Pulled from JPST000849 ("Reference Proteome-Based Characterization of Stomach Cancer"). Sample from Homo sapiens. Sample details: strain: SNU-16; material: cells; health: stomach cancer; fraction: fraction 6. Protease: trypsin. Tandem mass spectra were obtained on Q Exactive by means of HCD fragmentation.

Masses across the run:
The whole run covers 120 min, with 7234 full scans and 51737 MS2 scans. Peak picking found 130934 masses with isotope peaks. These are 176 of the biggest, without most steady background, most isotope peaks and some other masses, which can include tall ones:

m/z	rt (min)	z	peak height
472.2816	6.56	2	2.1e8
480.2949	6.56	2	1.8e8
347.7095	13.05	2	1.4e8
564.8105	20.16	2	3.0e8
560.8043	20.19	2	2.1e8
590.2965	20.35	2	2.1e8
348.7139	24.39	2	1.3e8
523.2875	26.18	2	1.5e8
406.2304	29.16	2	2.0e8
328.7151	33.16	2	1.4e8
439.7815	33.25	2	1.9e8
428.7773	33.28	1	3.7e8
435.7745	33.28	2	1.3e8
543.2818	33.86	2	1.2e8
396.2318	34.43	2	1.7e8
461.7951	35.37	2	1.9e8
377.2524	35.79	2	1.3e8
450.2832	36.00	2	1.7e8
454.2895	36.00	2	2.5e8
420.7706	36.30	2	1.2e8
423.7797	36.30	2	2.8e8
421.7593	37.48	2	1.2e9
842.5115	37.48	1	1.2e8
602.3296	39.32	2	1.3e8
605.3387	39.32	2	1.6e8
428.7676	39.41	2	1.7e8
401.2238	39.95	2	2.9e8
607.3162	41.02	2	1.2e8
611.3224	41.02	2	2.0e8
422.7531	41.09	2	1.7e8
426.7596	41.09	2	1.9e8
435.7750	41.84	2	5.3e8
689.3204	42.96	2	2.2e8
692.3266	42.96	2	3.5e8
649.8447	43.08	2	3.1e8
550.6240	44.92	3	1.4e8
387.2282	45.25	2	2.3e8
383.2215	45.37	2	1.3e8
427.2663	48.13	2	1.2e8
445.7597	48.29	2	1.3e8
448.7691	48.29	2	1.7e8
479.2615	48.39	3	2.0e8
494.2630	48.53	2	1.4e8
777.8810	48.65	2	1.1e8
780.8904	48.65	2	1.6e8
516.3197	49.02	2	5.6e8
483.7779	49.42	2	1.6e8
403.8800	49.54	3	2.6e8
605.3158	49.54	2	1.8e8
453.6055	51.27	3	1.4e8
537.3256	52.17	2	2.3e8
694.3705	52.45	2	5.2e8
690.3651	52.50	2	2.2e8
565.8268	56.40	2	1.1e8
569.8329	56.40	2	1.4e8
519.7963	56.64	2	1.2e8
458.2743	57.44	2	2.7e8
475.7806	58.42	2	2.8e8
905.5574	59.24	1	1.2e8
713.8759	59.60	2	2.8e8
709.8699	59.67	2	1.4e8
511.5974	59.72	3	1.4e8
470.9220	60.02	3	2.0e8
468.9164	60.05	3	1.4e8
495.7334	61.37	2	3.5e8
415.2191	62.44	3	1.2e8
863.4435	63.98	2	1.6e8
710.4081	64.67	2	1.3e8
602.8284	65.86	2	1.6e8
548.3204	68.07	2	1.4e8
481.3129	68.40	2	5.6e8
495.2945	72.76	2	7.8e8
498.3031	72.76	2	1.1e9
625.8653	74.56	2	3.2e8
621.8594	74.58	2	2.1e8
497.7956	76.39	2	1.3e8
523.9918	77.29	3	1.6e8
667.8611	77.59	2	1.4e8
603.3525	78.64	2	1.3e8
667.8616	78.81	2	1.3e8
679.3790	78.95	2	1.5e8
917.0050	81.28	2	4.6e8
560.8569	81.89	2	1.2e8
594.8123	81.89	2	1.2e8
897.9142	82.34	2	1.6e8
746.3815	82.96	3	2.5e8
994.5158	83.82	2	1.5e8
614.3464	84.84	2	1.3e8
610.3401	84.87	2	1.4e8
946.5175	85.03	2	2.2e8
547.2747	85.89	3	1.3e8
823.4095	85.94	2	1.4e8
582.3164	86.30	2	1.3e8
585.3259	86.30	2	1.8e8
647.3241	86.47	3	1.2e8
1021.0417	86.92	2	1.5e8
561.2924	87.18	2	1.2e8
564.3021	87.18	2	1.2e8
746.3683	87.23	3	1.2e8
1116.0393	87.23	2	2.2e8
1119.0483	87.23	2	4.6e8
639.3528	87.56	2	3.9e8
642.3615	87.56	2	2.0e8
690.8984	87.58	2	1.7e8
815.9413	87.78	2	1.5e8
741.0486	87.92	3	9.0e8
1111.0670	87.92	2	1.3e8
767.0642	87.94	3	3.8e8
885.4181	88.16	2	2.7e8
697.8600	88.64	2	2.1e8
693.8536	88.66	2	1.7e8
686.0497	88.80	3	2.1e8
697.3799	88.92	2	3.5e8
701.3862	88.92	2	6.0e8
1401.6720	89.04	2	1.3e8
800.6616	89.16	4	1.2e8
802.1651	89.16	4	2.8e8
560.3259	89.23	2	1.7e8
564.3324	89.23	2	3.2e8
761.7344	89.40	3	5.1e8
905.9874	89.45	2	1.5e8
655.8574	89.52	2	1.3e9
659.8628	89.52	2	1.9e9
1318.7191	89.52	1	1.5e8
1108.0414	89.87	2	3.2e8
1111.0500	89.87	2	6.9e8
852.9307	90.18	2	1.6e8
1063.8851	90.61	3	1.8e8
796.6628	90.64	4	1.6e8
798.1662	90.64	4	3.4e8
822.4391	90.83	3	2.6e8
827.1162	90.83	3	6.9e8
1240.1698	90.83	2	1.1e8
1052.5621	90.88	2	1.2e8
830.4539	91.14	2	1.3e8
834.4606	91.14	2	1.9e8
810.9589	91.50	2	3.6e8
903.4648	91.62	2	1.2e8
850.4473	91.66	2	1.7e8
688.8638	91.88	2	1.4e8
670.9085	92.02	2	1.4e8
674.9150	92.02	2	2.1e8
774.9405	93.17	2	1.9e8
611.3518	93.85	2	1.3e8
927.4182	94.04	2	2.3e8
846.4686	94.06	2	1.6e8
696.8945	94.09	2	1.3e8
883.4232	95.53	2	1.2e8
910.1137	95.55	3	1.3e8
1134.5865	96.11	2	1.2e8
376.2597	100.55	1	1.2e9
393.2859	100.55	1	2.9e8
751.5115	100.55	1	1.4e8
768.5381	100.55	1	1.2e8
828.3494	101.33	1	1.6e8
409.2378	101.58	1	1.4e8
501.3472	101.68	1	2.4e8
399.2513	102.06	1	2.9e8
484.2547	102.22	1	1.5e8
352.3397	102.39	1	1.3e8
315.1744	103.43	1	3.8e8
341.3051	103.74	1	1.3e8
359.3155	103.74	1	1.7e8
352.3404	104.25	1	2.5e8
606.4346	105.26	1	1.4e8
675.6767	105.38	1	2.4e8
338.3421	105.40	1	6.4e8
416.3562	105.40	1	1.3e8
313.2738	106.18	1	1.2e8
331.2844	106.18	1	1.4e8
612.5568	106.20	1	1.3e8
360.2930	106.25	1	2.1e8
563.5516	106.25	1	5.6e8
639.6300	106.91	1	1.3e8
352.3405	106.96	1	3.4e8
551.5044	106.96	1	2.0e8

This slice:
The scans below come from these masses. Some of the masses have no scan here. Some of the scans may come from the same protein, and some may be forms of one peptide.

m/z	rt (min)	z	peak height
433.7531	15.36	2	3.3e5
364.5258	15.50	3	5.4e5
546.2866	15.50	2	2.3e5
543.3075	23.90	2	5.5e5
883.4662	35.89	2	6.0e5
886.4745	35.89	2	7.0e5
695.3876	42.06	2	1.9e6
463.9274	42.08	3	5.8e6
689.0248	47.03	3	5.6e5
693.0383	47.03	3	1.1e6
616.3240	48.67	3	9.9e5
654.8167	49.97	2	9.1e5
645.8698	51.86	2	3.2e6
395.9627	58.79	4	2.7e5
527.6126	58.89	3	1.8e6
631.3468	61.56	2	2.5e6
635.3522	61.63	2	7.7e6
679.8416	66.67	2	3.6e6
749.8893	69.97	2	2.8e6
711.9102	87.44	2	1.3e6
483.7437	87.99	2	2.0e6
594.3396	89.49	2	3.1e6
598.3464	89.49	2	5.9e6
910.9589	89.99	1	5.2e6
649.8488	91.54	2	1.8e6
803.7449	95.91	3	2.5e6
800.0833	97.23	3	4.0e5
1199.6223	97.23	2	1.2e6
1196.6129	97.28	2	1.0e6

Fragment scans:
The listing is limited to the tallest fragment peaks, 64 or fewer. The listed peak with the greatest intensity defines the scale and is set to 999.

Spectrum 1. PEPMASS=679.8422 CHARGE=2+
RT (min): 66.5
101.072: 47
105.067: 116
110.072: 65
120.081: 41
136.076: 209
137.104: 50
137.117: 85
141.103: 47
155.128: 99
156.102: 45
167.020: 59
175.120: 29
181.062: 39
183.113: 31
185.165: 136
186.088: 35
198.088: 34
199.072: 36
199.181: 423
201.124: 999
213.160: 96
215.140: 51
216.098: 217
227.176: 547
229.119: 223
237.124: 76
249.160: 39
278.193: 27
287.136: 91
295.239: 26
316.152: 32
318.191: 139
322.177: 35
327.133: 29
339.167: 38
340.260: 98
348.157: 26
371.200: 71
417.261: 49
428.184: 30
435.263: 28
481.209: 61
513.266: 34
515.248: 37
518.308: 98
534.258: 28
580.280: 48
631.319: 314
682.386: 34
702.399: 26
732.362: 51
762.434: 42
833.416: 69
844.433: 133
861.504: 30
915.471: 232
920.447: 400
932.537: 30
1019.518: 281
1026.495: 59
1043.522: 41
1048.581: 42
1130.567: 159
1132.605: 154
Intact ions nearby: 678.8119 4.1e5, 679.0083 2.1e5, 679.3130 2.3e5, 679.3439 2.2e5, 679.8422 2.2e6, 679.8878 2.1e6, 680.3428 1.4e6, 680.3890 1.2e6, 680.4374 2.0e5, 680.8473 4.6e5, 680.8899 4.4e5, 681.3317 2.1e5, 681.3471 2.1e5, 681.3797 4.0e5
Peaks accounted for: 155.128 (y1+ +K[+8.0142]), 318.191 (y2+ +Y), 417.261 (y3+ +V), 518.308 (y4+ +T), 844.433 (y6+ +YY), 915.471 (y7+ +A), 1130.567 (y9+ +SQ), 229.119 (b2+ +DI), 316.152 (b3+ +S), 515.248 (b5+ +QA), 137.117 (y1-H2O+), 513.266 (y8-H2O++), 201.124 (a2+), 287.136 (internal SQA), 428.184 (internal YYT), 101.072 (imm Q), 136.076 (imm Y)
Likeliest peptide: DISQAYYTVYK[+8.0142]
Confidence in the match: almost certain, 99%
Source protein: Annexin A3 (ANXA3, P12429)

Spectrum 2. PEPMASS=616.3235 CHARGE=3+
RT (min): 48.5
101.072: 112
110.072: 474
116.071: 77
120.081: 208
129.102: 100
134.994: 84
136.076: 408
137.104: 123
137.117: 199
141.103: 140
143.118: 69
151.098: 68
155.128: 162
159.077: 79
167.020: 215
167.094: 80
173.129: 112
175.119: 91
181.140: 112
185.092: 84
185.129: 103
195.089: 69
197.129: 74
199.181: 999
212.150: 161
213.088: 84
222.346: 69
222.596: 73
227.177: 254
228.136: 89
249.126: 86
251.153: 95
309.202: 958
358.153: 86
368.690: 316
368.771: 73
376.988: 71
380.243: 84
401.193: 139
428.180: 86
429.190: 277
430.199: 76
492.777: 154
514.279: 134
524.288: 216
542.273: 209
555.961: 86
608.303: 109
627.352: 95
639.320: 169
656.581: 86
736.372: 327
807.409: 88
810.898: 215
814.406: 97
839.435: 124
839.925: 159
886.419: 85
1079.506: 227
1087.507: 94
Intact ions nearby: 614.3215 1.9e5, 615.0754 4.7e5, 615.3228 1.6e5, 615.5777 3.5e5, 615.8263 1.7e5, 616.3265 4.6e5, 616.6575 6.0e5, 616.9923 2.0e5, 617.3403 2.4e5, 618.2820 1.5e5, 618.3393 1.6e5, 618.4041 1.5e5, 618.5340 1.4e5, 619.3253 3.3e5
Peaks accounted for: 155.128 (y1+ +K[+8.0142]), 212.150 (y2+ +G), 309.202 (y3+ +P), 380.243 (y4+ +A), 524.288 (y6+ +SG), 639.320 (y7+ +D), 736.372 (y8+ +P), 368.690 (y8++), 807.409 (y9+ +A), 1079.506 (y12+ +TGN), 810.898 (y17++), 227.177 (b2+ +LI), 137.117 (y1-H2O+), 199.181 (a2+), 159.077 (internal TG), 167.094 (internal GH-CO), 185.092 (internal PD-CO), 185.129 (internal IA), 195.089 (internal GH), 213.088 (internal PD), 251.153 (internal HI), 358.153 (internal YGH), 428.180 (internal PDSGA), 429.190 (internal AYGH), 110.072 (imm H), 136.076 (imm Y)
Likeliest peptide: LIAYGHITGNAPDSGAPGK[+8.0142]
Confidence in the match: almost certain, 99%
Source protein: Brefeldin A-inhibited guanine nucleotide-exchange protein 2 (ARFGEF2, Q9Y6D5)

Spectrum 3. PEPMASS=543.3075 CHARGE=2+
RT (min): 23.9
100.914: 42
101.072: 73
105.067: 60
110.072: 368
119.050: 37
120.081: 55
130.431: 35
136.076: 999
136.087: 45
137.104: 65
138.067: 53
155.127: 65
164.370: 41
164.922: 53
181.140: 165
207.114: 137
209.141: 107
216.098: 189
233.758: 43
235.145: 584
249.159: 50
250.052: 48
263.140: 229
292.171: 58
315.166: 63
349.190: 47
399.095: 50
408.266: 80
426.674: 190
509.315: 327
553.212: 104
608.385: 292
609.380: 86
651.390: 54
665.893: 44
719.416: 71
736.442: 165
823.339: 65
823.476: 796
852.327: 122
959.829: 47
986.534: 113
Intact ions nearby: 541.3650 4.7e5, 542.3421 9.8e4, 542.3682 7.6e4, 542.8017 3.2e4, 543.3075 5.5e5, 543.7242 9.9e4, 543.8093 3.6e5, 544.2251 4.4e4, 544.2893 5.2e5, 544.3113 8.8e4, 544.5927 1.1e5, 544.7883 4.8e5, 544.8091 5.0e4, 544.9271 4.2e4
Peaks accounted for: 181.140 (y1+ +R[+6.0201]), 408.266 (y3+ +VQ), 509.315 (y4+ +T), 608.385 (y5+ +V), 736.442 (y6+ +Q), 823.476 (y7+ +S), 986.534 (y8+ +Y), 263.140 (b2+ +VY), 292.171 (y2-NH3+), 719.416 (y6-NH3+), 235.145 (a2+), 216.098 (internal SQ), 315.166 (internal SQV), 101.072 (imm Q), 136.076 (imm Y)
Likeliest peptide: VYSQVTVQR[+6.0201]
Confidence in the match: almost certain, 99%
Source protein: Epidermal growth factor receptor kinase substrate 8-like protein 1 (EPS8L1, Q8TE68)

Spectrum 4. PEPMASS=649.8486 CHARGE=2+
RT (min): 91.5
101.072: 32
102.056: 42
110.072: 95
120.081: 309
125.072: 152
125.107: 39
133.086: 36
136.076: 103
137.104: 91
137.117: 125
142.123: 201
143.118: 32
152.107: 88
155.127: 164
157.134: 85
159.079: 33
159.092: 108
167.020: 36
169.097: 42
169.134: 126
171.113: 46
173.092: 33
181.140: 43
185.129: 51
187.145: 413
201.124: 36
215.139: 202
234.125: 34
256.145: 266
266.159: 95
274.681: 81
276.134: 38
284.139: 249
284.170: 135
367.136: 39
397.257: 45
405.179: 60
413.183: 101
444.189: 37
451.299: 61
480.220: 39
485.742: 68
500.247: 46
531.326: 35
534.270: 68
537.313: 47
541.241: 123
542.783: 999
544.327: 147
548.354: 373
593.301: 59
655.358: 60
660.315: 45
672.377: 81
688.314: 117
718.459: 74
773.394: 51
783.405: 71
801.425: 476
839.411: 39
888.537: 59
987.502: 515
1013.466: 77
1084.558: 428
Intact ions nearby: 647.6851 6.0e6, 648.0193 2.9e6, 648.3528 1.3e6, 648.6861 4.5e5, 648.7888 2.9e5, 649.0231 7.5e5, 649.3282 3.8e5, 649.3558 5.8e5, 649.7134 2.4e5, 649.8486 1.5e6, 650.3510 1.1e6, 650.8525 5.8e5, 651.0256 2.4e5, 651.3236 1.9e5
Peaks accounted for: 155.127 (y1+ +K[+8.0142]), 284.170 (y2+ +E), 397.257 (y3+ +L), 544.327 (y4+ +F), 672.377 (y5+ +Q), 801.425 (y6+ +E), 987.502 (y7+ +W), 1084.558 (y8+ +P), 542.783 (y8++), 593.301 (y9++ +T), 215.139 (b2+ +LT), 137.117 (y1-H2O+), 266.159 (y2-H2O+), 655.358 (y5-NH3+), 485.742 (y7-NH3++), 534.270 (y8-NH3++), 187.145 (a2+), 256.145 (internal PW-CO), 276.134 (internal QF), 284.139 (internal PW), 405.179 (internal EQF), 413.183 (internal PWE), 444.189 (internal WEQ), 541.241 (internal PWEQ), 688.314 (internal PWEQF), 101.072 (imm Q), 102.056 (imm E), 120.081 (imm F), 159.092 (imm W)
Likeliest peptide: LTPWEQFLEK[+8.0142]
Confidence in the match: almost certain, 99%
Source protein: ESF1 homolog (ESF1, Q9H501)

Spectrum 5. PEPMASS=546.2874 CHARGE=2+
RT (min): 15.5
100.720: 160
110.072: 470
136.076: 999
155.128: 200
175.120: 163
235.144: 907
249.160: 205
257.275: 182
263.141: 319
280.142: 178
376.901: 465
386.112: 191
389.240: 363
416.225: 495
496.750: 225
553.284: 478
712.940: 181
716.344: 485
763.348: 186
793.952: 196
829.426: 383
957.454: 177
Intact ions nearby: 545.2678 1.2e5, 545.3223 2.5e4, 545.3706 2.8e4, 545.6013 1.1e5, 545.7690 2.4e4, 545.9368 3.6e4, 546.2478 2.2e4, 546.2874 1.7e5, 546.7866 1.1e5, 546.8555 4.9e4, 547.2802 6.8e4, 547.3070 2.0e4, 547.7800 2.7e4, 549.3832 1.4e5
Peaks accounted for: 155.128 (y1+ +K[+8.0142]), 416.225 (y4+ +SSS), 553.284 (y5+ +H), 716.344 (y6+ +Y), 829.426 (y7+ +I), 496.750 (y8++ +Y), 263.141 (b2+ +VY), 235.144 (a2+), 110.072 (imm H), 136.076 (imm Y)
Likeliest peptide: VYIYHSSSK[+8.0142]
Confidence in the match: almost certain, 99%
Source protein: Integrin alpha-3 (ITGA3, P26006)

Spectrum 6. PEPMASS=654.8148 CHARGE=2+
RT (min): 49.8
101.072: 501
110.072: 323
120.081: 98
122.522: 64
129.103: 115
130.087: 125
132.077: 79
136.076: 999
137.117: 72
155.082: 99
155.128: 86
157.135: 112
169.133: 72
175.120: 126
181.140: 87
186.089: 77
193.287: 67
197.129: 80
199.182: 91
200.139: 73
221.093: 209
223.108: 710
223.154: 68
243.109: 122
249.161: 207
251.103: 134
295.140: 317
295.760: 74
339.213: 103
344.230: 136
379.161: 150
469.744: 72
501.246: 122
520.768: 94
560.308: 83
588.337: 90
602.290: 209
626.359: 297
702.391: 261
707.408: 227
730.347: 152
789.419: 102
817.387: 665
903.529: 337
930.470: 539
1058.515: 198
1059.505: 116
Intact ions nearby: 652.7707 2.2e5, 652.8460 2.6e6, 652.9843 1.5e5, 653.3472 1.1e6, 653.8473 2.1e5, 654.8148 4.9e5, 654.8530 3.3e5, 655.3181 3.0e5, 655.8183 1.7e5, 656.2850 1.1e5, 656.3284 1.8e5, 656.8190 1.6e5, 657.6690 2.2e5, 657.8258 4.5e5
Peaks accounted for: 175.120 (y1+ +R), 501.246 (y3+ +YY), 602.290 (y4+ +T), 730.347 (y5+ +Q), 817.387 (y6+ +S), 930.470 (y7+ +L), 1058.515 (y8+ +Q), 251.103 (b2+ +SY), 379.161 (b3+ +Q), 520.768 (y8-H2O++), 223.108 (a2+), 101.072 (imm Q), 136.076 (imm Y)
Likeliest peptide: SYQLSQTYYR
Confidence in the match: almost certain, 99%
Source protein: General transcription factor 3C polypeptide 1 (GTF3C1, Q12789)

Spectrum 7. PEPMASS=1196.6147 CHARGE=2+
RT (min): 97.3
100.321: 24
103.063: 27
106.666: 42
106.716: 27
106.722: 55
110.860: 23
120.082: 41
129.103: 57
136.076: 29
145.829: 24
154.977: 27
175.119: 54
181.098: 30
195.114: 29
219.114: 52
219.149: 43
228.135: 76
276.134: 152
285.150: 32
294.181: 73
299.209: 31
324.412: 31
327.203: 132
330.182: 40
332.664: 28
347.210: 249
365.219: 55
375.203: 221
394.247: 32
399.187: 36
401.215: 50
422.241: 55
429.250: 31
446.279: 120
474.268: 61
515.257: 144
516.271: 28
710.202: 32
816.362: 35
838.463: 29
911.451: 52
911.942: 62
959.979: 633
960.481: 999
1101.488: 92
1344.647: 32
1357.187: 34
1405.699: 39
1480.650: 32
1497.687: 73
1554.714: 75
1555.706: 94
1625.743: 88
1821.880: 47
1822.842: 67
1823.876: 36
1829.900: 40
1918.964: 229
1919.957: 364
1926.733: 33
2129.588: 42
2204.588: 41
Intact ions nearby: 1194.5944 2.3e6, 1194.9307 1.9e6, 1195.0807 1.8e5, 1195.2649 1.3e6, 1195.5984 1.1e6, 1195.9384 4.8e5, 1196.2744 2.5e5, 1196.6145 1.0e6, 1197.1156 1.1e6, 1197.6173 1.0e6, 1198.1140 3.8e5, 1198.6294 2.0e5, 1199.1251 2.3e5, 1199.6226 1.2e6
Peaks accounted for: 175.119 (y1+ +R), 401.215 (y3+ +PE), 515.257 (y4+ +N), 816.362 (y6+ +WD), 1101.488 (y9+ +GVE), 1497.687 (y12+ +PWL), 1554.714 (y13+ +G), 1625.743 (y14+ +A), 1821.880 (y16+ +PV), 911.451 (y16++), 1918.964 (y17+ +P), 959.979 (y17++), 219.114 (b2+ +FA), 276.134 (b3+ +G), 375.203 (b4+ +V), 474.268 (b5+ +V), 347.210 (a4+), 446.279 (a5+), 228.135 (internal AGV), 294.181 (internal VPP), 327.203 (internal AGVV), 365.219 (internal PPVA), 422.241 (internal PPVAG), 120.082 (imm F), 960.481 (y17++ M+1), 1555.706 (y13+ M+1), 1919.957 (y17+ M+1)
Likeliest peptide: FAGVVPPVAGPWLGVEWDNPER
Confidence in the match: almost certain, 99%
Source protein: Tubulin-specific chaperone E (TBCE, Q15813)

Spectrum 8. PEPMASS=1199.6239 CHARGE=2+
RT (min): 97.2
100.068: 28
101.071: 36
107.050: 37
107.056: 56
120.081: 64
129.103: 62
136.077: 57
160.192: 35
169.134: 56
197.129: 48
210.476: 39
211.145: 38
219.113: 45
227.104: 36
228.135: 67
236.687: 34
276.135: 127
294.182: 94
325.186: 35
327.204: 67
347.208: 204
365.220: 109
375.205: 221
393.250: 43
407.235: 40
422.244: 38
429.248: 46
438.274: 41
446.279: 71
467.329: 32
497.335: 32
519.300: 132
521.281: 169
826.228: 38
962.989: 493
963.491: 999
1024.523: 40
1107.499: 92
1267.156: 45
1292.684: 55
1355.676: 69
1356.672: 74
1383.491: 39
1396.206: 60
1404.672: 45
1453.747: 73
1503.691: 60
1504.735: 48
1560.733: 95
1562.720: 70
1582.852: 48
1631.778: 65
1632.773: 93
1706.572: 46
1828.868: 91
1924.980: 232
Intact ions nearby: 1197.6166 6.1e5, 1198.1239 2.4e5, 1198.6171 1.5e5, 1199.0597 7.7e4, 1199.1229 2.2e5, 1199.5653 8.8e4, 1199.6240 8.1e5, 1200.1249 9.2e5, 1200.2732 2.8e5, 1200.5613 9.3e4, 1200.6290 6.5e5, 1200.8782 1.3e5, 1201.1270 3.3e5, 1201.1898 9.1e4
Relative to scan 7, this peptide measures about 6.02 Da heavier. Shared peaks include that scan's b2+, b3+ and b4+. Moved by the same mass: scan 7's y3+ to 407.235, y4+ to 521.281, y9+ to 1107.499, y13+ to 1560.733, y14+ to 1631.778.
Peaks accounted for: 407.235 (y3+ +PER[+6.0201]), 521.281 (y4+ +N), 1107.499 (y9+), 1560.733 (y13+), 1631.778 (y14+ +A), 1924.980 (y17+ +PPV), 962.989 (y17++), 219.113 (b2+ +FA), 276.135 (b3+ +G), 375.205 (b4+ +V), 347.208 (a4+), 228.135 (internal AGV), 294.182 (internal VPP), 325.186 (internal PVAG), 327.204 (internal AGVV), 365.220 (internal PPVA), 393.250 (internal VVPP), 422.244 (internal PPVAG), 120.081 (imm F), 963.491 (y17++ M+1), 1632.773 (y14+ M+1)
Likeliest peptide: FAGVVPPVAGPWLGVEWDNPER[+6.0201]
Confidence in the match: highly likely, 90%
Source protein: Tubulin-specific chaperone E (TBCE, Q15813)

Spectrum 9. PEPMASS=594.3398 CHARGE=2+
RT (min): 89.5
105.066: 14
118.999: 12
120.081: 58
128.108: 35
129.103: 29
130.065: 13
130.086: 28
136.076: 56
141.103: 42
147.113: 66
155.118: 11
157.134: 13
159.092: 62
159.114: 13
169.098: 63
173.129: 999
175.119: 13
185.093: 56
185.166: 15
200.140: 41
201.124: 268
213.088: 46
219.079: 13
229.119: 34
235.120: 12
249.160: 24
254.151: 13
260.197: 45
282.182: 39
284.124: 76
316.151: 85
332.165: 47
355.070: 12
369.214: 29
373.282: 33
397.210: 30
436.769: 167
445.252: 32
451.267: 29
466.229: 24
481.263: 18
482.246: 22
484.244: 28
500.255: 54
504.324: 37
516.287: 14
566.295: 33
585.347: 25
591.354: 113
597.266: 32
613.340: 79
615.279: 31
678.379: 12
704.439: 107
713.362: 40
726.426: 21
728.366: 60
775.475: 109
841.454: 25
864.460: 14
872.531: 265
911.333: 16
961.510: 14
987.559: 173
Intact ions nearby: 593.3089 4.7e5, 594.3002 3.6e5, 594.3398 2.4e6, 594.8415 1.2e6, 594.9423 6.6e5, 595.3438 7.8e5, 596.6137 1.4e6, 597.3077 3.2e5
Peaks accounted for: 147.113 (y1+ +K), 260.197 (y2+ +I), 373.282 (y3+ +L), 504.324 (y4+ +M), 591.354 (y5+ +S), 704.439 (y6+ +L), 775.475 (y7+ +A), 872.531 (y8+ +P), 436.769 (y8++), 987.559 (y9+ +D), 201.124 (b2+ +SI), 316.151 (b3+ +D), 484.244 (b5+ +PA), 129.103 (y1-H2O+), 130.086 (y1-NH3+), 466.229 (b5-H2O+), 173.129 (a2+), 141.103 (internal PA-CO), 169.098 (internal PA), 185.093 (internal DP-CO), 213.088 (internal DP), 219.079 (internal SM), 229.119 (internal ID), 282.182 (internal PAL), 284.124 (internal DPA), 332.165 (internal LSM), 369.214 (internal PALS), 397.210 (internal IDPA), 445.252 (internal LSML), 500.255 (internal PALSM), 613.340 (internal PALSML)
Likeliest peptide: SIDPALSMLIK
Confidence in the match: almost certain, 99%
Source protein: ESF1 homolog (ESF1, Q9H501)

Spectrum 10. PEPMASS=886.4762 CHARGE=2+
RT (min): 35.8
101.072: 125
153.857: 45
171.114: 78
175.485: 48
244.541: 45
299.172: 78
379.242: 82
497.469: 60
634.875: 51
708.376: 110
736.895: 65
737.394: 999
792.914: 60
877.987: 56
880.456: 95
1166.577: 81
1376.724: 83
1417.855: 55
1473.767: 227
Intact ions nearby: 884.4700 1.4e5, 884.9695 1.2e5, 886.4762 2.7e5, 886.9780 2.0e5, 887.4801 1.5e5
Peaks accounted for: 379.242 (y3+ +PTR[+6.0201]), 708.376 (y7+), 880.456 (y9+ +AT), 1166.577 (y12+ +SAQ), 1376.724 (y14+ +PL), 1473.767 (y15+ +P), 737.394 (y15++), 171.114 (b2+ +VA), 299.172 (b3+ +Q), 792.914 (y16-NH3++), 101.072 (imm Q)
Likeliest peptide: VAQPPLSAQATGSGQPTR[+6.0201]
Confidence in the match: highly likely, 90%
Source protein: E3 ubiquitin-protein ligase ZNF598 (ZNF598, Q86UK7)

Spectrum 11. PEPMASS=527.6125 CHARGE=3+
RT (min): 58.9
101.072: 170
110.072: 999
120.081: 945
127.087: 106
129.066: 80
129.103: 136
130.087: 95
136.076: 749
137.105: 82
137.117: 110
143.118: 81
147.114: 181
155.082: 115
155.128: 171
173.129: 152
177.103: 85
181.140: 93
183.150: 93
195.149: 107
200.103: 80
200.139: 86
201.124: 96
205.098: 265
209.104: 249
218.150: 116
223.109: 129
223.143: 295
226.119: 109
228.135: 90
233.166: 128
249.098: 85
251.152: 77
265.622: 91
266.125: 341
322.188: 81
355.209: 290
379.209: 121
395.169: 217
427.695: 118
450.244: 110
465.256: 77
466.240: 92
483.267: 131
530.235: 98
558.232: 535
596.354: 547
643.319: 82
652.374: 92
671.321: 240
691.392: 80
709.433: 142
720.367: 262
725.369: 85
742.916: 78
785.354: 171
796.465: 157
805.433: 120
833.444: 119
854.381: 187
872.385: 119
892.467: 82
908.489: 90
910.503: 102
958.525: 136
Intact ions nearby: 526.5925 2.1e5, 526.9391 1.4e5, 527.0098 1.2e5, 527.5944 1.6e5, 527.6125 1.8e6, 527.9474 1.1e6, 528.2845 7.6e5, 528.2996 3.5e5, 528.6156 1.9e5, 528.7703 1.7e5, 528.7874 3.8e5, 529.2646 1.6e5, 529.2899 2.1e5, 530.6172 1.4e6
Peaks accounted for: 147.114 (y1+ +K), 218.150 (y2+ +A), 355.209 (y3+ +H), 483.267 (y4+ +Q), 596.354 (y5+ +L), 709.433 (y6+ +I), 796.465 (y7+ +S), 910.503 (y8+ +N), 266.125 (b2+ +HQ), 395.169 (b3+ +E), 558.232 (b4+ +Y), 671.321 (b5+ +L), 785.354 (b6+ +N), 872.385 (b7+ +S), 129.103 (y1-H2O+), 130.087 (y1-NH3+), 200.139 (y2-H2O+), 201.124 (y2-NH3+), 465.256 (y4-H2O+), 466.240 (y4-NH3+), 249.098 (b2-NH3+), 854.381 (b7-H2O+), 427.695 (b7-H2O++), 530.235 (a4+), 643.319 (a5+), 209.104 (internal HA), 228.135 (internal LN), 379.209 (internal LQH), 450.244 (internal LQHA), 101.072 (imm Q), 110.072 (imm H), 136.076 (imm Y)
Likeliest peptide: HQEYLNSILQHAK
Confidence in the match: almost certain, 99%
Source protein: SWI/SNF-related matrix-associated actin-dependent regulator of chromatin subfamily A member 2 (SMARCA2, P51531) (or a close relative)

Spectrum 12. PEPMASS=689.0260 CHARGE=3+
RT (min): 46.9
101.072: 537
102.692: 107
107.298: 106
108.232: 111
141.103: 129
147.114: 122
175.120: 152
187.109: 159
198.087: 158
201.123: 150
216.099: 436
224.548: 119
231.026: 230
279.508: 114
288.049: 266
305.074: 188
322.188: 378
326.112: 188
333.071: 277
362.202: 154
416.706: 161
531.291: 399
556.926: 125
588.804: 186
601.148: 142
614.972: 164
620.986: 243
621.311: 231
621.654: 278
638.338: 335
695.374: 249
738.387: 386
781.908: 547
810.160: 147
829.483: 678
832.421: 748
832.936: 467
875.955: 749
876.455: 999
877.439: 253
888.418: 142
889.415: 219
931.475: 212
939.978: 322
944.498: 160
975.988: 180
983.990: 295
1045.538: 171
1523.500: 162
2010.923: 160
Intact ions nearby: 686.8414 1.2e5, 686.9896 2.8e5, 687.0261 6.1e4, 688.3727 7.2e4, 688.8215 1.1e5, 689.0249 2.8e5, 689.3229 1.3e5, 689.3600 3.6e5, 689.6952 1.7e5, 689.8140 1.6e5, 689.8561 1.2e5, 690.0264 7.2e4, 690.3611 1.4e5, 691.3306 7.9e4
Peaks accounted for: 175.120 (y1+ +R), 531.291 (y10++), 588.804 (y11++ +D), 638.338 (y12++ +V), 738.387 (y14++ +SL), 781.908 (y15++ +S), 875.955 (y17++ +ST), 939.978 (y18++ +Q), 187.109 (b2+ +VS), 931.475 (y18-NH3++), 101.072 (imm Q), 876.455 (y17++ M+1)
Likeliest peptide: VSQSTSSLVDTSVSATSRPR
Confidence in the match: highly likely, 90%
Source protein: Patatin-like phospholipase domain-containing protein 6 (PNPLA6, Q8IY17)

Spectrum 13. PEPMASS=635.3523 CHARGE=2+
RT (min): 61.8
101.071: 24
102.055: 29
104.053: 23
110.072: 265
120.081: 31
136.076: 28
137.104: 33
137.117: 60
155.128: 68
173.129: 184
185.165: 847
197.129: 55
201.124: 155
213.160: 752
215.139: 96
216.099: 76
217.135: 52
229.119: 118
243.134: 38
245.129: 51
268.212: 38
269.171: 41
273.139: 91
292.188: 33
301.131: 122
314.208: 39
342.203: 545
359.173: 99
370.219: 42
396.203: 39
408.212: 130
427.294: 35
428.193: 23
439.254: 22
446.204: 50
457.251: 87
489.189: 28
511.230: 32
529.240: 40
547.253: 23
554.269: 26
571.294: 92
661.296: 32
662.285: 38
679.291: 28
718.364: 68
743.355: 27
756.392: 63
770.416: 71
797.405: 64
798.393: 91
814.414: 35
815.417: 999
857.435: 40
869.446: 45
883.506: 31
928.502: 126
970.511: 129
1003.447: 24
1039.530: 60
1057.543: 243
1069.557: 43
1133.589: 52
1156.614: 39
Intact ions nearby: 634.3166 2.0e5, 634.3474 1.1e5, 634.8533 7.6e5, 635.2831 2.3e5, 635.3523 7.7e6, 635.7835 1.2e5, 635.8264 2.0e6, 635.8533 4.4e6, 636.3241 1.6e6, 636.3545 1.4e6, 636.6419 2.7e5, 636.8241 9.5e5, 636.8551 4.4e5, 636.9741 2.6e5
Peaks accounted for: 155.128 (y1+ +K[+8.0142]), 269.171 (y2+ +N), 370.219 (y3+ +T), 457.251 (y4+ +S), 571.294 (y5+ +N), 718.364 (y6+ +F), 815.417 (y7+ +P), 408.212 (y7++), 928.502 (y8+ +I), 1057.543 (y9+ +E), 1156.614 (y10+ +V), 213.160 (b2+ +IV), 342.203 (b3+ +E), 137.117 (y1-H2O+), 554.269 (y5-NH3+), 797.405 (y7-H2O+), 798.393 (y7-NH3+), 1039.530 (y9-H2O+), 185.165 (a2+), 314.208 (a3+), 201.124 (internal VE-CO), 215.139 (internal EI-CO), 216.099 (internal TN), 217.135 (internal PF-CO), 229.119 (internal VE), 243.134 (internal EI), 245.129 (internal PF), 359.173 (internal PFN), 439.254 (internal VEIP), 446.204 (internal PFNS), 547.253 (internal PFNST), 661.296 (internal PFNSTN), 102.055 (imm E), 120.081 (imm F)
Likeliest peptide: IVEIPFNSTNK[+8.0142]
Confidence in the match: almost certain, 99%
Source protein: Sodium/potassium-transporting ATPase subunit alpha-1 (ATP1A1, P05023)

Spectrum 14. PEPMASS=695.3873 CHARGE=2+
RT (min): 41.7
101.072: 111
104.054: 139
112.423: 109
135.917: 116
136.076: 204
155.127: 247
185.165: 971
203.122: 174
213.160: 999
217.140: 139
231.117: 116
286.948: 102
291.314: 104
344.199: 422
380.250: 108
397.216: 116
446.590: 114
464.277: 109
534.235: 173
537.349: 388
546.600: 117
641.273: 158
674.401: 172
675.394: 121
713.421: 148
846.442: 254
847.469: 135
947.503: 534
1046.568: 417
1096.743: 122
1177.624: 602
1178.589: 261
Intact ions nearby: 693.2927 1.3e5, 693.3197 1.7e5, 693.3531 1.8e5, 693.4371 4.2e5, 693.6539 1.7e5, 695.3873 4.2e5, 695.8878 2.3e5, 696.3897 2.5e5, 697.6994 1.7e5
Peaks accounted for: 155.127 (y1+ +K[+8.0142]), 537.349 (y5+), 674.401 (y6+ +H), 846.442 (y8+ +GD), 947.503 (y9+ +T), 1046.568 (y10+ +V), 1177.624 (y11+ +M), 213.160 (b2+ +VI), 344.199 (b3+ +M), 185.165 (a2+), 203.122 (internal MV-CO), 231.117 (internal MV), 104.054 (imm M)
Likeliest peptide: VIMVTGDHPITAK[+8.0142]
Confidence in the match: almost certain, 99%
Source protein: Sodium/potassium-transporting ATPase subunit alpha-1 (ATP1A1, P05023) (or a close relative)

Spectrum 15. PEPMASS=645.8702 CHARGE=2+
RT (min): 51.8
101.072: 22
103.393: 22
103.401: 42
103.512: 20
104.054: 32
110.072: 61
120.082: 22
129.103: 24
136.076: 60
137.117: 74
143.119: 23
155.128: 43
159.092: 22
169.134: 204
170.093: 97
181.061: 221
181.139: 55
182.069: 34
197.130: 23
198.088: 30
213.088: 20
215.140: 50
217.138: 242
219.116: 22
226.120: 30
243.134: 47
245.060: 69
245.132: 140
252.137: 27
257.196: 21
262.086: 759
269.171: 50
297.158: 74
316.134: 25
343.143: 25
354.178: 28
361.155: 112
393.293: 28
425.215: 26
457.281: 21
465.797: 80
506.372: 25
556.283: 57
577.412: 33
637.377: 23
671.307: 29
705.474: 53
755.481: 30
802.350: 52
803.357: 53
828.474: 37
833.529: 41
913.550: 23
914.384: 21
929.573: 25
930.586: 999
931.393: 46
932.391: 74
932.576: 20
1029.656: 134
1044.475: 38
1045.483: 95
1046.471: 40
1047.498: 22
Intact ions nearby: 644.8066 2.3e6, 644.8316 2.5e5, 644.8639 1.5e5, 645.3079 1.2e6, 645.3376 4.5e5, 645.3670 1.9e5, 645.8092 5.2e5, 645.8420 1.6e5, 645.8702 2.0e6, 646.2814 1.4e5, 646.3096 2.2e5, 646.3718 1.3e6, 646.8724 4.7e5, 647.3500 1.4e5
Peaks accounted for: 181.139 (y1+ +R[+6.0201]), 393.293 (y3+ +VI), 506.372 (y4+ +L), 577.412 (y5+ +A), 705.474 (y6+ +Q), 833.529 (y7+ +Q), 930.586 (y8+ +P), 465.797 (y8++), 1029.656 (y9+ +V), 262.086 (b2+ +NM[+15.9949]), 361.155 (b3+ +V), 913.550 (y8-NH3+), 457.281 (y8-NH3++), 198.088 (b2-CH4SO+), 245.060 (b2-NH3+), 297.158 (b3-CH4SO+), 343.143 (b3-H2O+), 169.134 (internal VP-CO), 197.130 (internal VP), 226.120 (internal PQ), 354.178 (internal PQQ), 425.215 (internal PQQA), 101.072 (imm Q), 104.054 (imm M)
Likeliest peptide: NM[+15.9949]VPQQALVIR[+6.0201]
Confidence in the match: almost certain, 99%
Source protein: Sodium/potassium-transporting ATPase subunit alpha-1 (ATP1A1, P05023) (or a close relative)

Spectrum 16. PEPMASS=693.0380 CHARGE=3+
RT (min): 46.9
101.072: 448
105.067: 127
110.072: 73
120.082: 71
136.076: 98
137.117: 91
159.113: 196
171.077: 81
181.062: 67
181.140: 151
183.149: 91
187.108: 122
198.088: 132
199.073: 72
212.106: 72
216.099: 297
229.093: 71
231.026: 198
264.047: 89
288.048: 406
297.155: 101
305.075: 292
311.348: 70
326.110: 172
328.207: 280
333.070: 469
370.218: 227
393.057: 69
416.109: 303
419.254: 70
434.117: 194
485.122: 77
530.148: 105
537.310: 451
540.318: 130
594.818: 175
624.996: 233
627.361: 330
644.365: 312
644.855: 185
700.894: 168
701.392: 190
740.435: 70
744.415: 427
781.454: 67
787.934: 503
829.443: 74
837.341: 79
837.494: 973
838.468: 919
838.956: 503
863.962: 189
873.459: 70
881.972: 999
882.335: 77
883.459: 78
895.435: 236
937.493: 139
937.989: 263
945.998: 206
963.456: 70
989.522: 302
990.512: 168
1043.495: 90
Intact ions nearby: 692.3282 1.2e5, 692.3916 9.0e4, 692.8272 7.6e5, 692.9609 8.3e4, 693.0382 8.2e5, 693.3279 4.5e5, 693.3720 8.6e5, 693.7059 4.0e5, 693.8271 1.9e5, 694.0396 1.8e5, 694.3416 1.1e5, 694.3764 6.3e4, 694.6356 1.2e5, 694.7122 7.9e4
Compared with scan 12, this peptide measures about 12.04 Da heavier. Shared peaks include that scan's b2+. Moved by the same mass, divided by the ion's charge: scan 12's y10++ to 537.310, y11++ to 594.818, y12++ to 644.365, y14++ to 744.415, y15++ to 787.934.
Peaks accounted for: 181.140 (y1+ +R[+6.0201]), 537.310 (y10++), 594.818 (y11++ +D), 644.365 (y12++ +V), 700.894 (y13++ +L), 744.415 (y14++ +S), 787.934 (y15++ +S), 838.468 (y16++ +T), 881.972 (y17++ +S), 945.998 (y18++ +Q), 989.522 (y19++ +S), 187.108 (b2+ +VS), 829.443 (y16-H2O++), 873.459 (y17-NH3++), 937.493 (y18-NH3++), 297.155 (b3-H2O+), 159.113 (a2+), 101.072 (imm Q), 701.392 (y13++ M+1), 937.989 (y18-NH3++ M+1)
Likeliest peptide: VSQSTSSLVDTSVSATSR[+6.0201]PR[+6.0201]
Confidence in the match: almost certain, 99%
Source protein: Patatin-like phospholipase domain-containing protein 6 (PNPLA6, Q8IY17)

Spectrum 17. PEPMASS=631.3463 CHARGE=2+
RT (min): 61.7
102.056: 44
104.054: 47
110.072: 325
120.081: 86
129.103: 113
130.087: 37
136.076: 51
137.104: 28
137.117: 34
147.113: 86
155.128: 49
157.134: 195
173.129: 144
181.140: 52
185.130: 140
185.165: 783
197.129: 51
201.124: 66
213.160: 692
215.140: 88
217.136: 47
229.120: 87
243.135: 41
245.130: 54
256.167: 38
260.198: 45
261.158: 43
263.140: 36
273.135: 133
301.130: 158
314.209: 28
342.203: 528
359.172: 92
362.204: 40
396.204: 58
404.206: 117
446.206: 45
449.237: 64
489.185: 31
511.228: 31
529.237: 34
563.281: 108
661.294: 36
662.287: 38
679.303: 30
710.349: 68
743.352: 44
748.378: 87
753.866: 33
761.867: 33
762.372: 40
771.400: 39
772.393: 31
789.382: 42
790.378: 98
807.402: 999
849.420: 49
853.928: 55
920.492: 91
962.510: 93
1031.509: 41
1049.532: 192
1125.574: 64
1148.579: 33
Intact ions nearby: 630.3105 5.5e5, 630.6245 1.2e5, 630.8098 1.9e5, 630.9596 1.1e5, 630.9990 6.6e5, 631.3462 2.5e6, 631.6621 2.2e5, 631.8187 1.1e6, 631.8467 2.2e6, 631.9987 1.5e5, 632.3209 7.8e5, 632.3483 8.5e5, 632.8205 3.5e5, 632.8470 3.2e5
Relative to scan 13, this peptide measures about 8.01 Da lighter. Shared peaks include scan 13's b2+ and b3+. Shifted by that mass: scan 13's y1+ to 147.113, y2+ to 261.158, y3+ to 362.204, y4+ to 449.237, y5+ to 563.281.
Peaks accounted for: 147.113 (y1+ +K), 261.158 (y2+ +N), 362.204 (y3+ +T), 449.237 (y4+ +S), 563.281 (y5+ +N), 710.349 (y6+ +F), 807.402 (y7+ +P), 404.206 (y7++), 920.492 (y8+ +I), 1049.532 (y9+ +E), 213.160 (b2+ +IV), 342.203 (b3+ +E), 129.103 (y1-H2O+), 130.087 (y1-NH3+), 273.135 (y5-H2O++), 790.378 (y7-NH3+), 185.165 (a2+), 314.209 (a3+), 201.124 (internal VE-CO), 215.140 (internal EI-CO), 217.136 (internal PF-CO), 229.120 (internal VE), 243.135 (internal EI), 245.130 (internal PF), 359.172 (internal PFN), 446.206 (internal PFNS), 661.294 (internal PFNSTN), 102.056 (imm E), 120.081 (imm F)
Likeliest peptide: IVEIPFNSTNK
Confidence in the match: almost certain, 99%
Source protein: Sodium/potassium-transporting ATPase subunit alpha-1 (ATP1A1, P05023)

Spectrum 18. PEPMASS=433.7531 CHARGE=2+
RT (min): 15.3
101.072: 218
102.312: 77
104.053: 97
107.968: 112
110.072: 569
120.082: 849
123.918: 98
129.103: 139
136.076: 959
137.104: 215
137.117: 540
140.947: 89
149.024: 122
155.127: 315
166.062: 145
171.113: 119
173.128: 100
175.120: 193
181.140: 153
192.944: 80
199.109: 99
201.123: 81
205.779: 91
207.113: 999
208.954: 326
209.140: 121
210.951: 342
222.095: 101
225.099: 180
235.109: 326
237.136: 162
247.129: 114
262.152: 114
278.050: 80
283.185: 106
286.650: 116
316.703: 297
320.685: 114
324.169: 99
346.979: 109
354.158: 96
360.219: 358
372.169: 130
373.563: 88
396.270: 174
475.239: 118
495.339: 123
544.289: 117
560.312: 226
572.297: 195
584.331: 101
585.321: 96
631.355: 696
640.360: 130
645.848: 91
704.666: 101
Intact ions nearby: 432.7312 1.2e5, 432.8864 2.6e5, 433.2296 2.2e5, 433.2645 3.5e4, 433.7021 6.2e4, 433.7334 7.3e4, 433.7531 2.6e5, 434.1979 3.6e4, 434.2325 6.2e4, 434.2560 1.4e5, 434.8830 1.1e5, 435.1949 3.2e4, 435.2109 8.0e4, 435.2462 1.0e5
Peaks accounted for: 155.127 (y1+ +K[+8.0142]), 283.185 (y2+ +Q), 396.270 (y3+ +L), 495.339 (y4+ +V), 316.703 (y5++ +H), 360.219 (y6++ +S), 235.109 (b2+ +FS), 372.169 (b3+ +H), 137.117 (y1-H2O+), 354.158 (b3-H2O+), 207.113 (a2+), 324.169 (internal SHV), 101.072 (imm Q), 110.072 (imm H), 120.082 (imm F)
Likeliest peptide: FSHVLQK[+8.0142]
Confidence in the match: almost certain, 99%
Source protein: Brefeldin A-inhibited guanine nucleotide-exchange protein 2 (ARFGEF2, Q9Y6D5)

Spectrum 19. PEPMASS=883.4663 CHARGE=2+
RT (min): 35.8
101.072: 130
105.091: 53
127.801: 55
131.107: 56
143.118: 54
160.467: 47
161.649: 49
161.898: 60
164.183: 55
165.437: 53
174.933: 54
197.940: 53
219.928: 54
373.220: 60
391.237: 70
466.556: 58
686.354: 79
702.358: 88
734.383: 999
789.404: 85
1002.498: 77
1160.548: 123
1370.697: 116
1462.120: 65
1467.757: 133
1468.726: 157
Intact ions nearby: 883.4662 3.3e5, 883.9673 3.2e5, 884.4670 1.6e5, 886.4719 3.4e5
Relative to scan 10, this peptide measures about 6.02 Da lighter. Moved by the same mass, divided by the ion's charge: that scan's y3+ to 373.220, y7+ to 702.358, y14+ to 1370.697, y15+ to 1467.757, y15++ to 734.383.
Peaks accounted for: 373.220 (y3+ +PTR), 702.358 (y7+), 1002.498 (y10+ +QAT), 1370.697 (y14+), 1467.757 (y15+ +P), 734.383 (y15++), 789.404 (y16-H2O++), 143.118 (a2+), 101.072 (imm Q)
Likeliest peptide: VAQPPLSAQATGSGQPTR
Confidence in the match: highly likely, 90%
Source protein: E3 ubiquitin-protein ligase ZNF598 (ZNF598, Q86UK7)

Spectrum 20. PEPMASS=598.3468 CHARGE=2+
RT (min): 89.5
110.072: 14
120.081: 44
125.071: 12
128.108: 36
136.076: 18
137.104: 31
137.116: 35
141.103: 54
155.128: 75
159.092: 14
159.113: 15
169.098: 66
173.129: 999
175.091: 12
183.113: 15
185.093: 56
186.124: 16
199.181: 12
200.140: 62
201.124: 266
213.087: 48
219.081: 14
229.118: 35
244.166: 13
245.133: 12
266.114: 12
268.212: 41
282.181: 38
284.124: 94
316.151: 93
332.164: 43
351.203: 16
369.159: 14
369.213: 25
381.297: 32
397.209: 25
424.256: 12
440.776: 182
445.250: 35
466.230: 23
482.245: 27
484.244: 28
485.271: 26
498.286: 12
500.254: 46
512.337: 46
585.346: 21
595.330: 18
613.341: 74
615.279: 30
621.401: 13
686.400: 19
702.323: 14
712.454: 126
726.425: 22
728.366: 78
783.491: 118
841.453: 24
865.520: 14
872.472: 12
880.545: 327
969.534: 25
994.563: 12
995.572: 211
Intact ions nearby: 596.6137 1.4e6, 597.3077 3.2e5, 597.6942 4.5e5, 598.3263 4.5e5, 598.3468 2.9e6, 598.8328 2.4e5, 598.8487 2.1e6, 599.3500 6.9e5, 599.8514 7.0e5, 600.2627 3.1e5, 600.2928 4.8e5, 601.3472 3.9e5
Relative to scan 9, the neutral mass is about 8.01 Da heavier. Shared peaks include scan 9's b2+, b3+ and b5+. Shifted by that mass: that scan's y1+ to 155.128, y2+ to 268.212, y3+ to 381.297, y4+ to 512.337, y6+ to 712.454.
Peaks accounted for: 155.128 (y1+ +K[+8.0142]), 268.212 (y2+ +I), 381.297 (y3+ +L), 512.337 (y4+ +M), 712.454 (y6+ +LS), 783.491 (y7+ +A), 880.545 (y8+ +P), 440.776 (y8++), 995.572 (y9+ +D), 498.286 (y9++), 201.124 (b2+ +SI), 316.151 (b3+ +D), 484.244 (b5+ +PA), 137.116 (y1-H2O+), 183.113 (b2-H2O+), 466.230 (b5-H2O+), 173.129 (a2+), 141.103 (internal PA-CO), 169.098 (internal PA), 185.093 (internal DP-CO), 213.087 (internal DP), 219.081 (internal SM), 229.118 (internal ID), 245.133 (internal ML), 282.181 (internal PAL), 284.124 (internal DPA), 332.164 (internal LSM), 369.213 (internal PALS), 397.209 (internal IDPA), 445.250 (internal LSML), 500.254 (internal PALSM), 613.341 (internal PALSML)
Likeliest peptide: SIDPALSMLIK[+8.0142]
Confidence in the match: almost certain, 99%
Source protein: ESF1 homolog (ESF1, Q9H501)

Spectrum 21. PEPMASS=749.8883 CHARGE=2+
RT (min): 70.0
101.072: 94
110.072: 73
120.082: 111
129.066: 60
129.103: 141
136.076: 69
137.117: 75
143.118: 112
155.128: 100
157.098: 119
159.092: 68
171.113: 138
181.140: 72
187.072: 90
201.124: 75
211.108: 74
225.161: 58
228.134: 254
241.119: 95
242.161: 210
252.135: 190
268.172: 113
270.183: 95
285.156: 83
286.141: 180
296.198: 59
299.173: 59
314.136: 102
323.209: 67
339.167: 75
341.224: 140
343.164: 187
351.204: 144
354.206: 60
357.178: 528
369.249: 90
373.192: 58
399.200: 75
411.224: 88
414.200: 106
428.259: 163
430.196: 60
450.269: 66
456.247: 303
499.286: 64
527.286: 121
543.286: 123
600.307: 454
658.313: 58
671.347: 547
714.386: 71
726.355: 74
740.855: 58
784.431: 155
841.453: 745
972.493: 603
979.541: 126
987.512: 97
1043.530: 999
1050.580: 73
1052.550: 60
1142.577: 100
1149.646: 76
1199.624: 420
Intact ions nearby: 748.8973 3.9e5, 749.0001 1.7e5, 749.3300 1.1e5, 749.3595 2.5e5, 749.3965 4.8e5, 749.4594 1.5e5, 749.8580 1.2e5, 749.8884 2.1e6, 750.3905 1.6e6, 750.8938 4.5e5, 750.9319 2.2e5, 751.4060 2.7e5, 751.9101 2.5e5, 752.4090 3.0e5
Peaks accounted for: 155.128 (y1+ +K[+8.0142]), 242.161 (y2+ +S), 341.224 (y3+ +V), 543.286 (y5+ +SD), 600.307 (y6+ +G), 671.347 (y7+ +A), 784.431 (y8+ +I), 841.453 (y9+ +G), 972.493 (y10+ +M), 1199.624 (y13+ +GVA), 187.072 (b2+ +AD), 357.178 (b4+ +IG), 456.247 (b5+ +V), 527.286 (b6+ +A), 658.313 (b7+ +M), 1043.530 (b12+), 137.117 (y1-H2O+), 339.167 (b4-H2O+), 499.286 (a6+), 101.072 (internal AG-CO), 129.066 (internal AG), 129.103 (internal GV-CO), 143.118 (internal IG-CO), 157.098 (internal GV), 171.113 (internal IG), 228.134 (internal GVA), 270.183 (internal IGV), 286.141 (internal DIG), 299.173 (internal GIAG), 373.192 (internal AMGI)
Likeliest peptide: ADIGVAMGIAGSDVSK[+8.0142]
Confidence in the match: almost certain, 99%
Source protein: Sodium/potassium-transporting ATPase subunit alpha-1 (ATP1A1, P05023) (or a close relative)

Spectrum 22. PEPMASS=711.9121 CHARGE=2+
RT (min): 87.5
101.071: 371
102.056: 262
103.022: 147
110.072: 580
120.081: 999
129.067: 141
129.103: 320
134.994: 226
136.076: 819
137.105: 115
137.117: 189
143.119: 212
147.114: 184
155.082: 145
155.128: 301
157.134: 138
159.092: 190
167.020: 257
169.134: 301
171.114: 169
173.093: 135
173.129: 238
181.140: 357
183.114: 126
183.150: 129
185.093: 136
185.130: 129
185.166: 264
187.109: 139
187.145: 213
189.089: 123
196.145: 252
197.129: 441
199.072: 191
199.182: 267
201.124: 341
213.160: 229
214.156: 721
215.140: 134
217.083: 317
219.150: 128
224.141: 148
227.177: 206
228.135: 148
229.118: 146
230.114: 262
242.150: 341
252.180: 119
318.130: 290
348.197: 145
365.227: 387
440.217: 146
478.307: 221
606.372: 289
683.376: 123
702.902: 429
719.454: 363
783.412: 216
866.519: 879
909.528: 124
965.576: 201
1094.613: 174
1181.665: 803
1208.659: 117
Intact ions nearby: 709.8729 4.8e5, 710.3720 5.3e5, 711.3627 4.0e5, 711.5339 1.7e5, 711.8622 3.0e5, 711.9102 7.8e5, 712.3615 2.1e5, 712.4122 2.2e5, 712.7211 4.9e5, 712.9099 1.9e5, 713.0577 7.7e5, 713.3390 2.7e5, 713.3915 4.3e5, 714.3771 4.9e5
Peaks accounted for: 181.140 (y1+ +R[+6.0201]), 365.227 (y3+ +PS), 478.307 (y4+ +L), 606.372 (y5+ +Q), 719.454 (y6+ +I), 866.519 (y7+ +F), 965.576 (y8+ +V), 1094.613 (y9+ +E), 1181.665 (y10+ +S), 242.150 (b2+ +QL), 348.197 (y3-NH3+), 224.141 (b2-H2O+), 440.217 (b4-H2O+), 101.071 (a1+), 214.156 (a2+), 702.902 (prec-H2O++), 173.129 (internal LS-CO), 183.114 (internal LS-H2O), 185.093 (internal PS), 189.089 (internal SE-CO), 199.072 (internal SE-H2O), 201.124 (internal LS), 217.083 (internal SE), 229.118 (internal EV), 102.056 (imm E), 120.081 (imm F)
Likeliest peptide: QLSEVFIQLPSR[+6.0201]
Confidence in the match: highly likely, 90%
Source protein: SWI/SNF-related matrix-associated actin-dependent regulator of chromatin subfamily A member 2 (SMARCA2, P51531) (or a close relative)

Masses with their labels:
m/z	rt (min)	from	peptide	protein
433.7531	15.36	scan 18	FSHVLQK[+8.0142]	ARFGEF2
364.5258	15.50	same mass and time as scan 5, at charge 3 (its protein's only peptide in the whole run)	VYIYHSSSK[+8.0142]	ITGA3 (rests on one peptide)
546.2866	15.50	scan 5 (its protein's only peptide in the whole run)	VYIYHSSSK[+8.0142]	ITGA3 (rests on one peptide)
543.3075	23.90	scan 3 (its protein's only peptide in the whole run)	VYSQVTVQR[+6.0201]	EPS8L1 (rests on one peptide)
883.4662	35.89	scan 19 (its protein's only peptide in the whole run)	VAQPPLSAQATGSGQPTR	ZNF598 (rests on one peptide)
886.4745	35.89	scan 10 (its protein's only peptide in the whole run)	VAQPPLSAQATGSGQPTR[+6.0201]	ZNF598 (rests on one peptide)
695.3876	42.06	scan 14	VIMVTGDHPITAK[+8.0142]	ATP1A1 (or a close relative)
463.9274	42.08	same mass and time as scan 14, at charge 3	VIMVTGDHPITAK[+8.0142]	ATP1A1 (or a close relative)
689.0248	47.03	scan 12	VSQSTSSLVDTSVSATSRPR	PNPLA6
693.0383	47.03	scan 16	VSQSTSSLVDTSVSATSR[+6.0201]PR[+6.0201]	PNPLA6
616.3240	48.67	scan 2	LIAYGHITGNAPDSGAPGK[+8.0142]	ARFGEF2
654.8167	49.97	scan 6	SYQLSQTYYR	GTF3C1
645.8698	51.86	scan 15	NM[+15.9949]VPQQALVIR[+6.0201]	ATP1A1 (or a close relative)
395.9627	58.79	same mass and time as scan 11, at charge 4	HQEYLNSILQHAK	SMARCA2 (or a close relative)
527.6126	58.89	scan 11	HQEYLNSILQHAK	SMARCA2 (or a close relative)
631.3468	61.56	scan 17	IVEIPFNSTNK	ATP1A1
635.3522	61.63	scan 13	IVEIPFNSTNK[+8.0142]	ATP1A1
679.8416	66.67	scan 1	DISQAYYTVYK[+8.0142]	ANXA3
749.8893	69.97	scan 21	ADIGVAMGIAGSDVSK[+8.0142]	ATP1A1 (or a close relative)
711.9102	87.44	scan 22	QLSEVFIQLPSR[+6.0201]	SMARCA2 (or a close relative)
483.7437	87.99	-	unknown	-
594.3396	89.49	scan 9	SIDPALSMLIK	ESF1
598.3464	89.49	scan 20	SIDPALSMLIK[+8.0142]	ESF1
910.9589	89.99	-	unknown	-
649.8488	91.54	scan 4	LTPWEQFLEK[+8.0142]	ESF1
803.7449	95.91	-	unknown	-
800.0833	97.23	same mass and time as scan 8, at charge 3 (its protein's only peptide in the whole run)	FAGVVPPVAGPWLGVEWDNPER[+6.0201]	TBCE (rests on one peptide)
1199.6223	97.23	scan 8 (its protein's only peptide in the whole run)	FAGVVPPVAGPWLGVEWDNPER[+6.0201]	TBCE (rests on one peptide)
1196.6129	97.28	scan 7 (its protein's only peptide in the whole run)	FAGVVPPVAGPWLGVEWDNPER	TBCE (rests on one peptide)

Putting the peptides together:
- Scans 2 and 18: 2 peptides of Brefeldin A-inhibited guanine nucleotide-exchange protein 2 (ARFGEF2, Q9Y6D5). These scans cover residues 94-112 and 366-372 of its 1785 residues.
- Scans 4, 9 and 20: 2 peptides of ESF1 homolog (ESF1, Q9H501). These scans cover residues 629-638 and 823-833 of its 851 residues.
- Scans 11 and 22: 2 peptides of SWI/SNF-related matrix-associated actin-dependent regulator of chromatin subfamily A member 2 (SMARCA2, P51531). These scans cover residues 448-460 and 1422-1433 of its 1590 residues. Each could also come from a close relative.
- Scans 13, 14, 15, 17 and 21: 4 peptides of Sodium/potassium-transporting ATPase subunit alpha-1 (ATP1A1, P05023). These scans cover residues 163-173, 477-487, 613-625 and 728-743 of its 1023 residues. 3 of the peptides could also come from a close relative.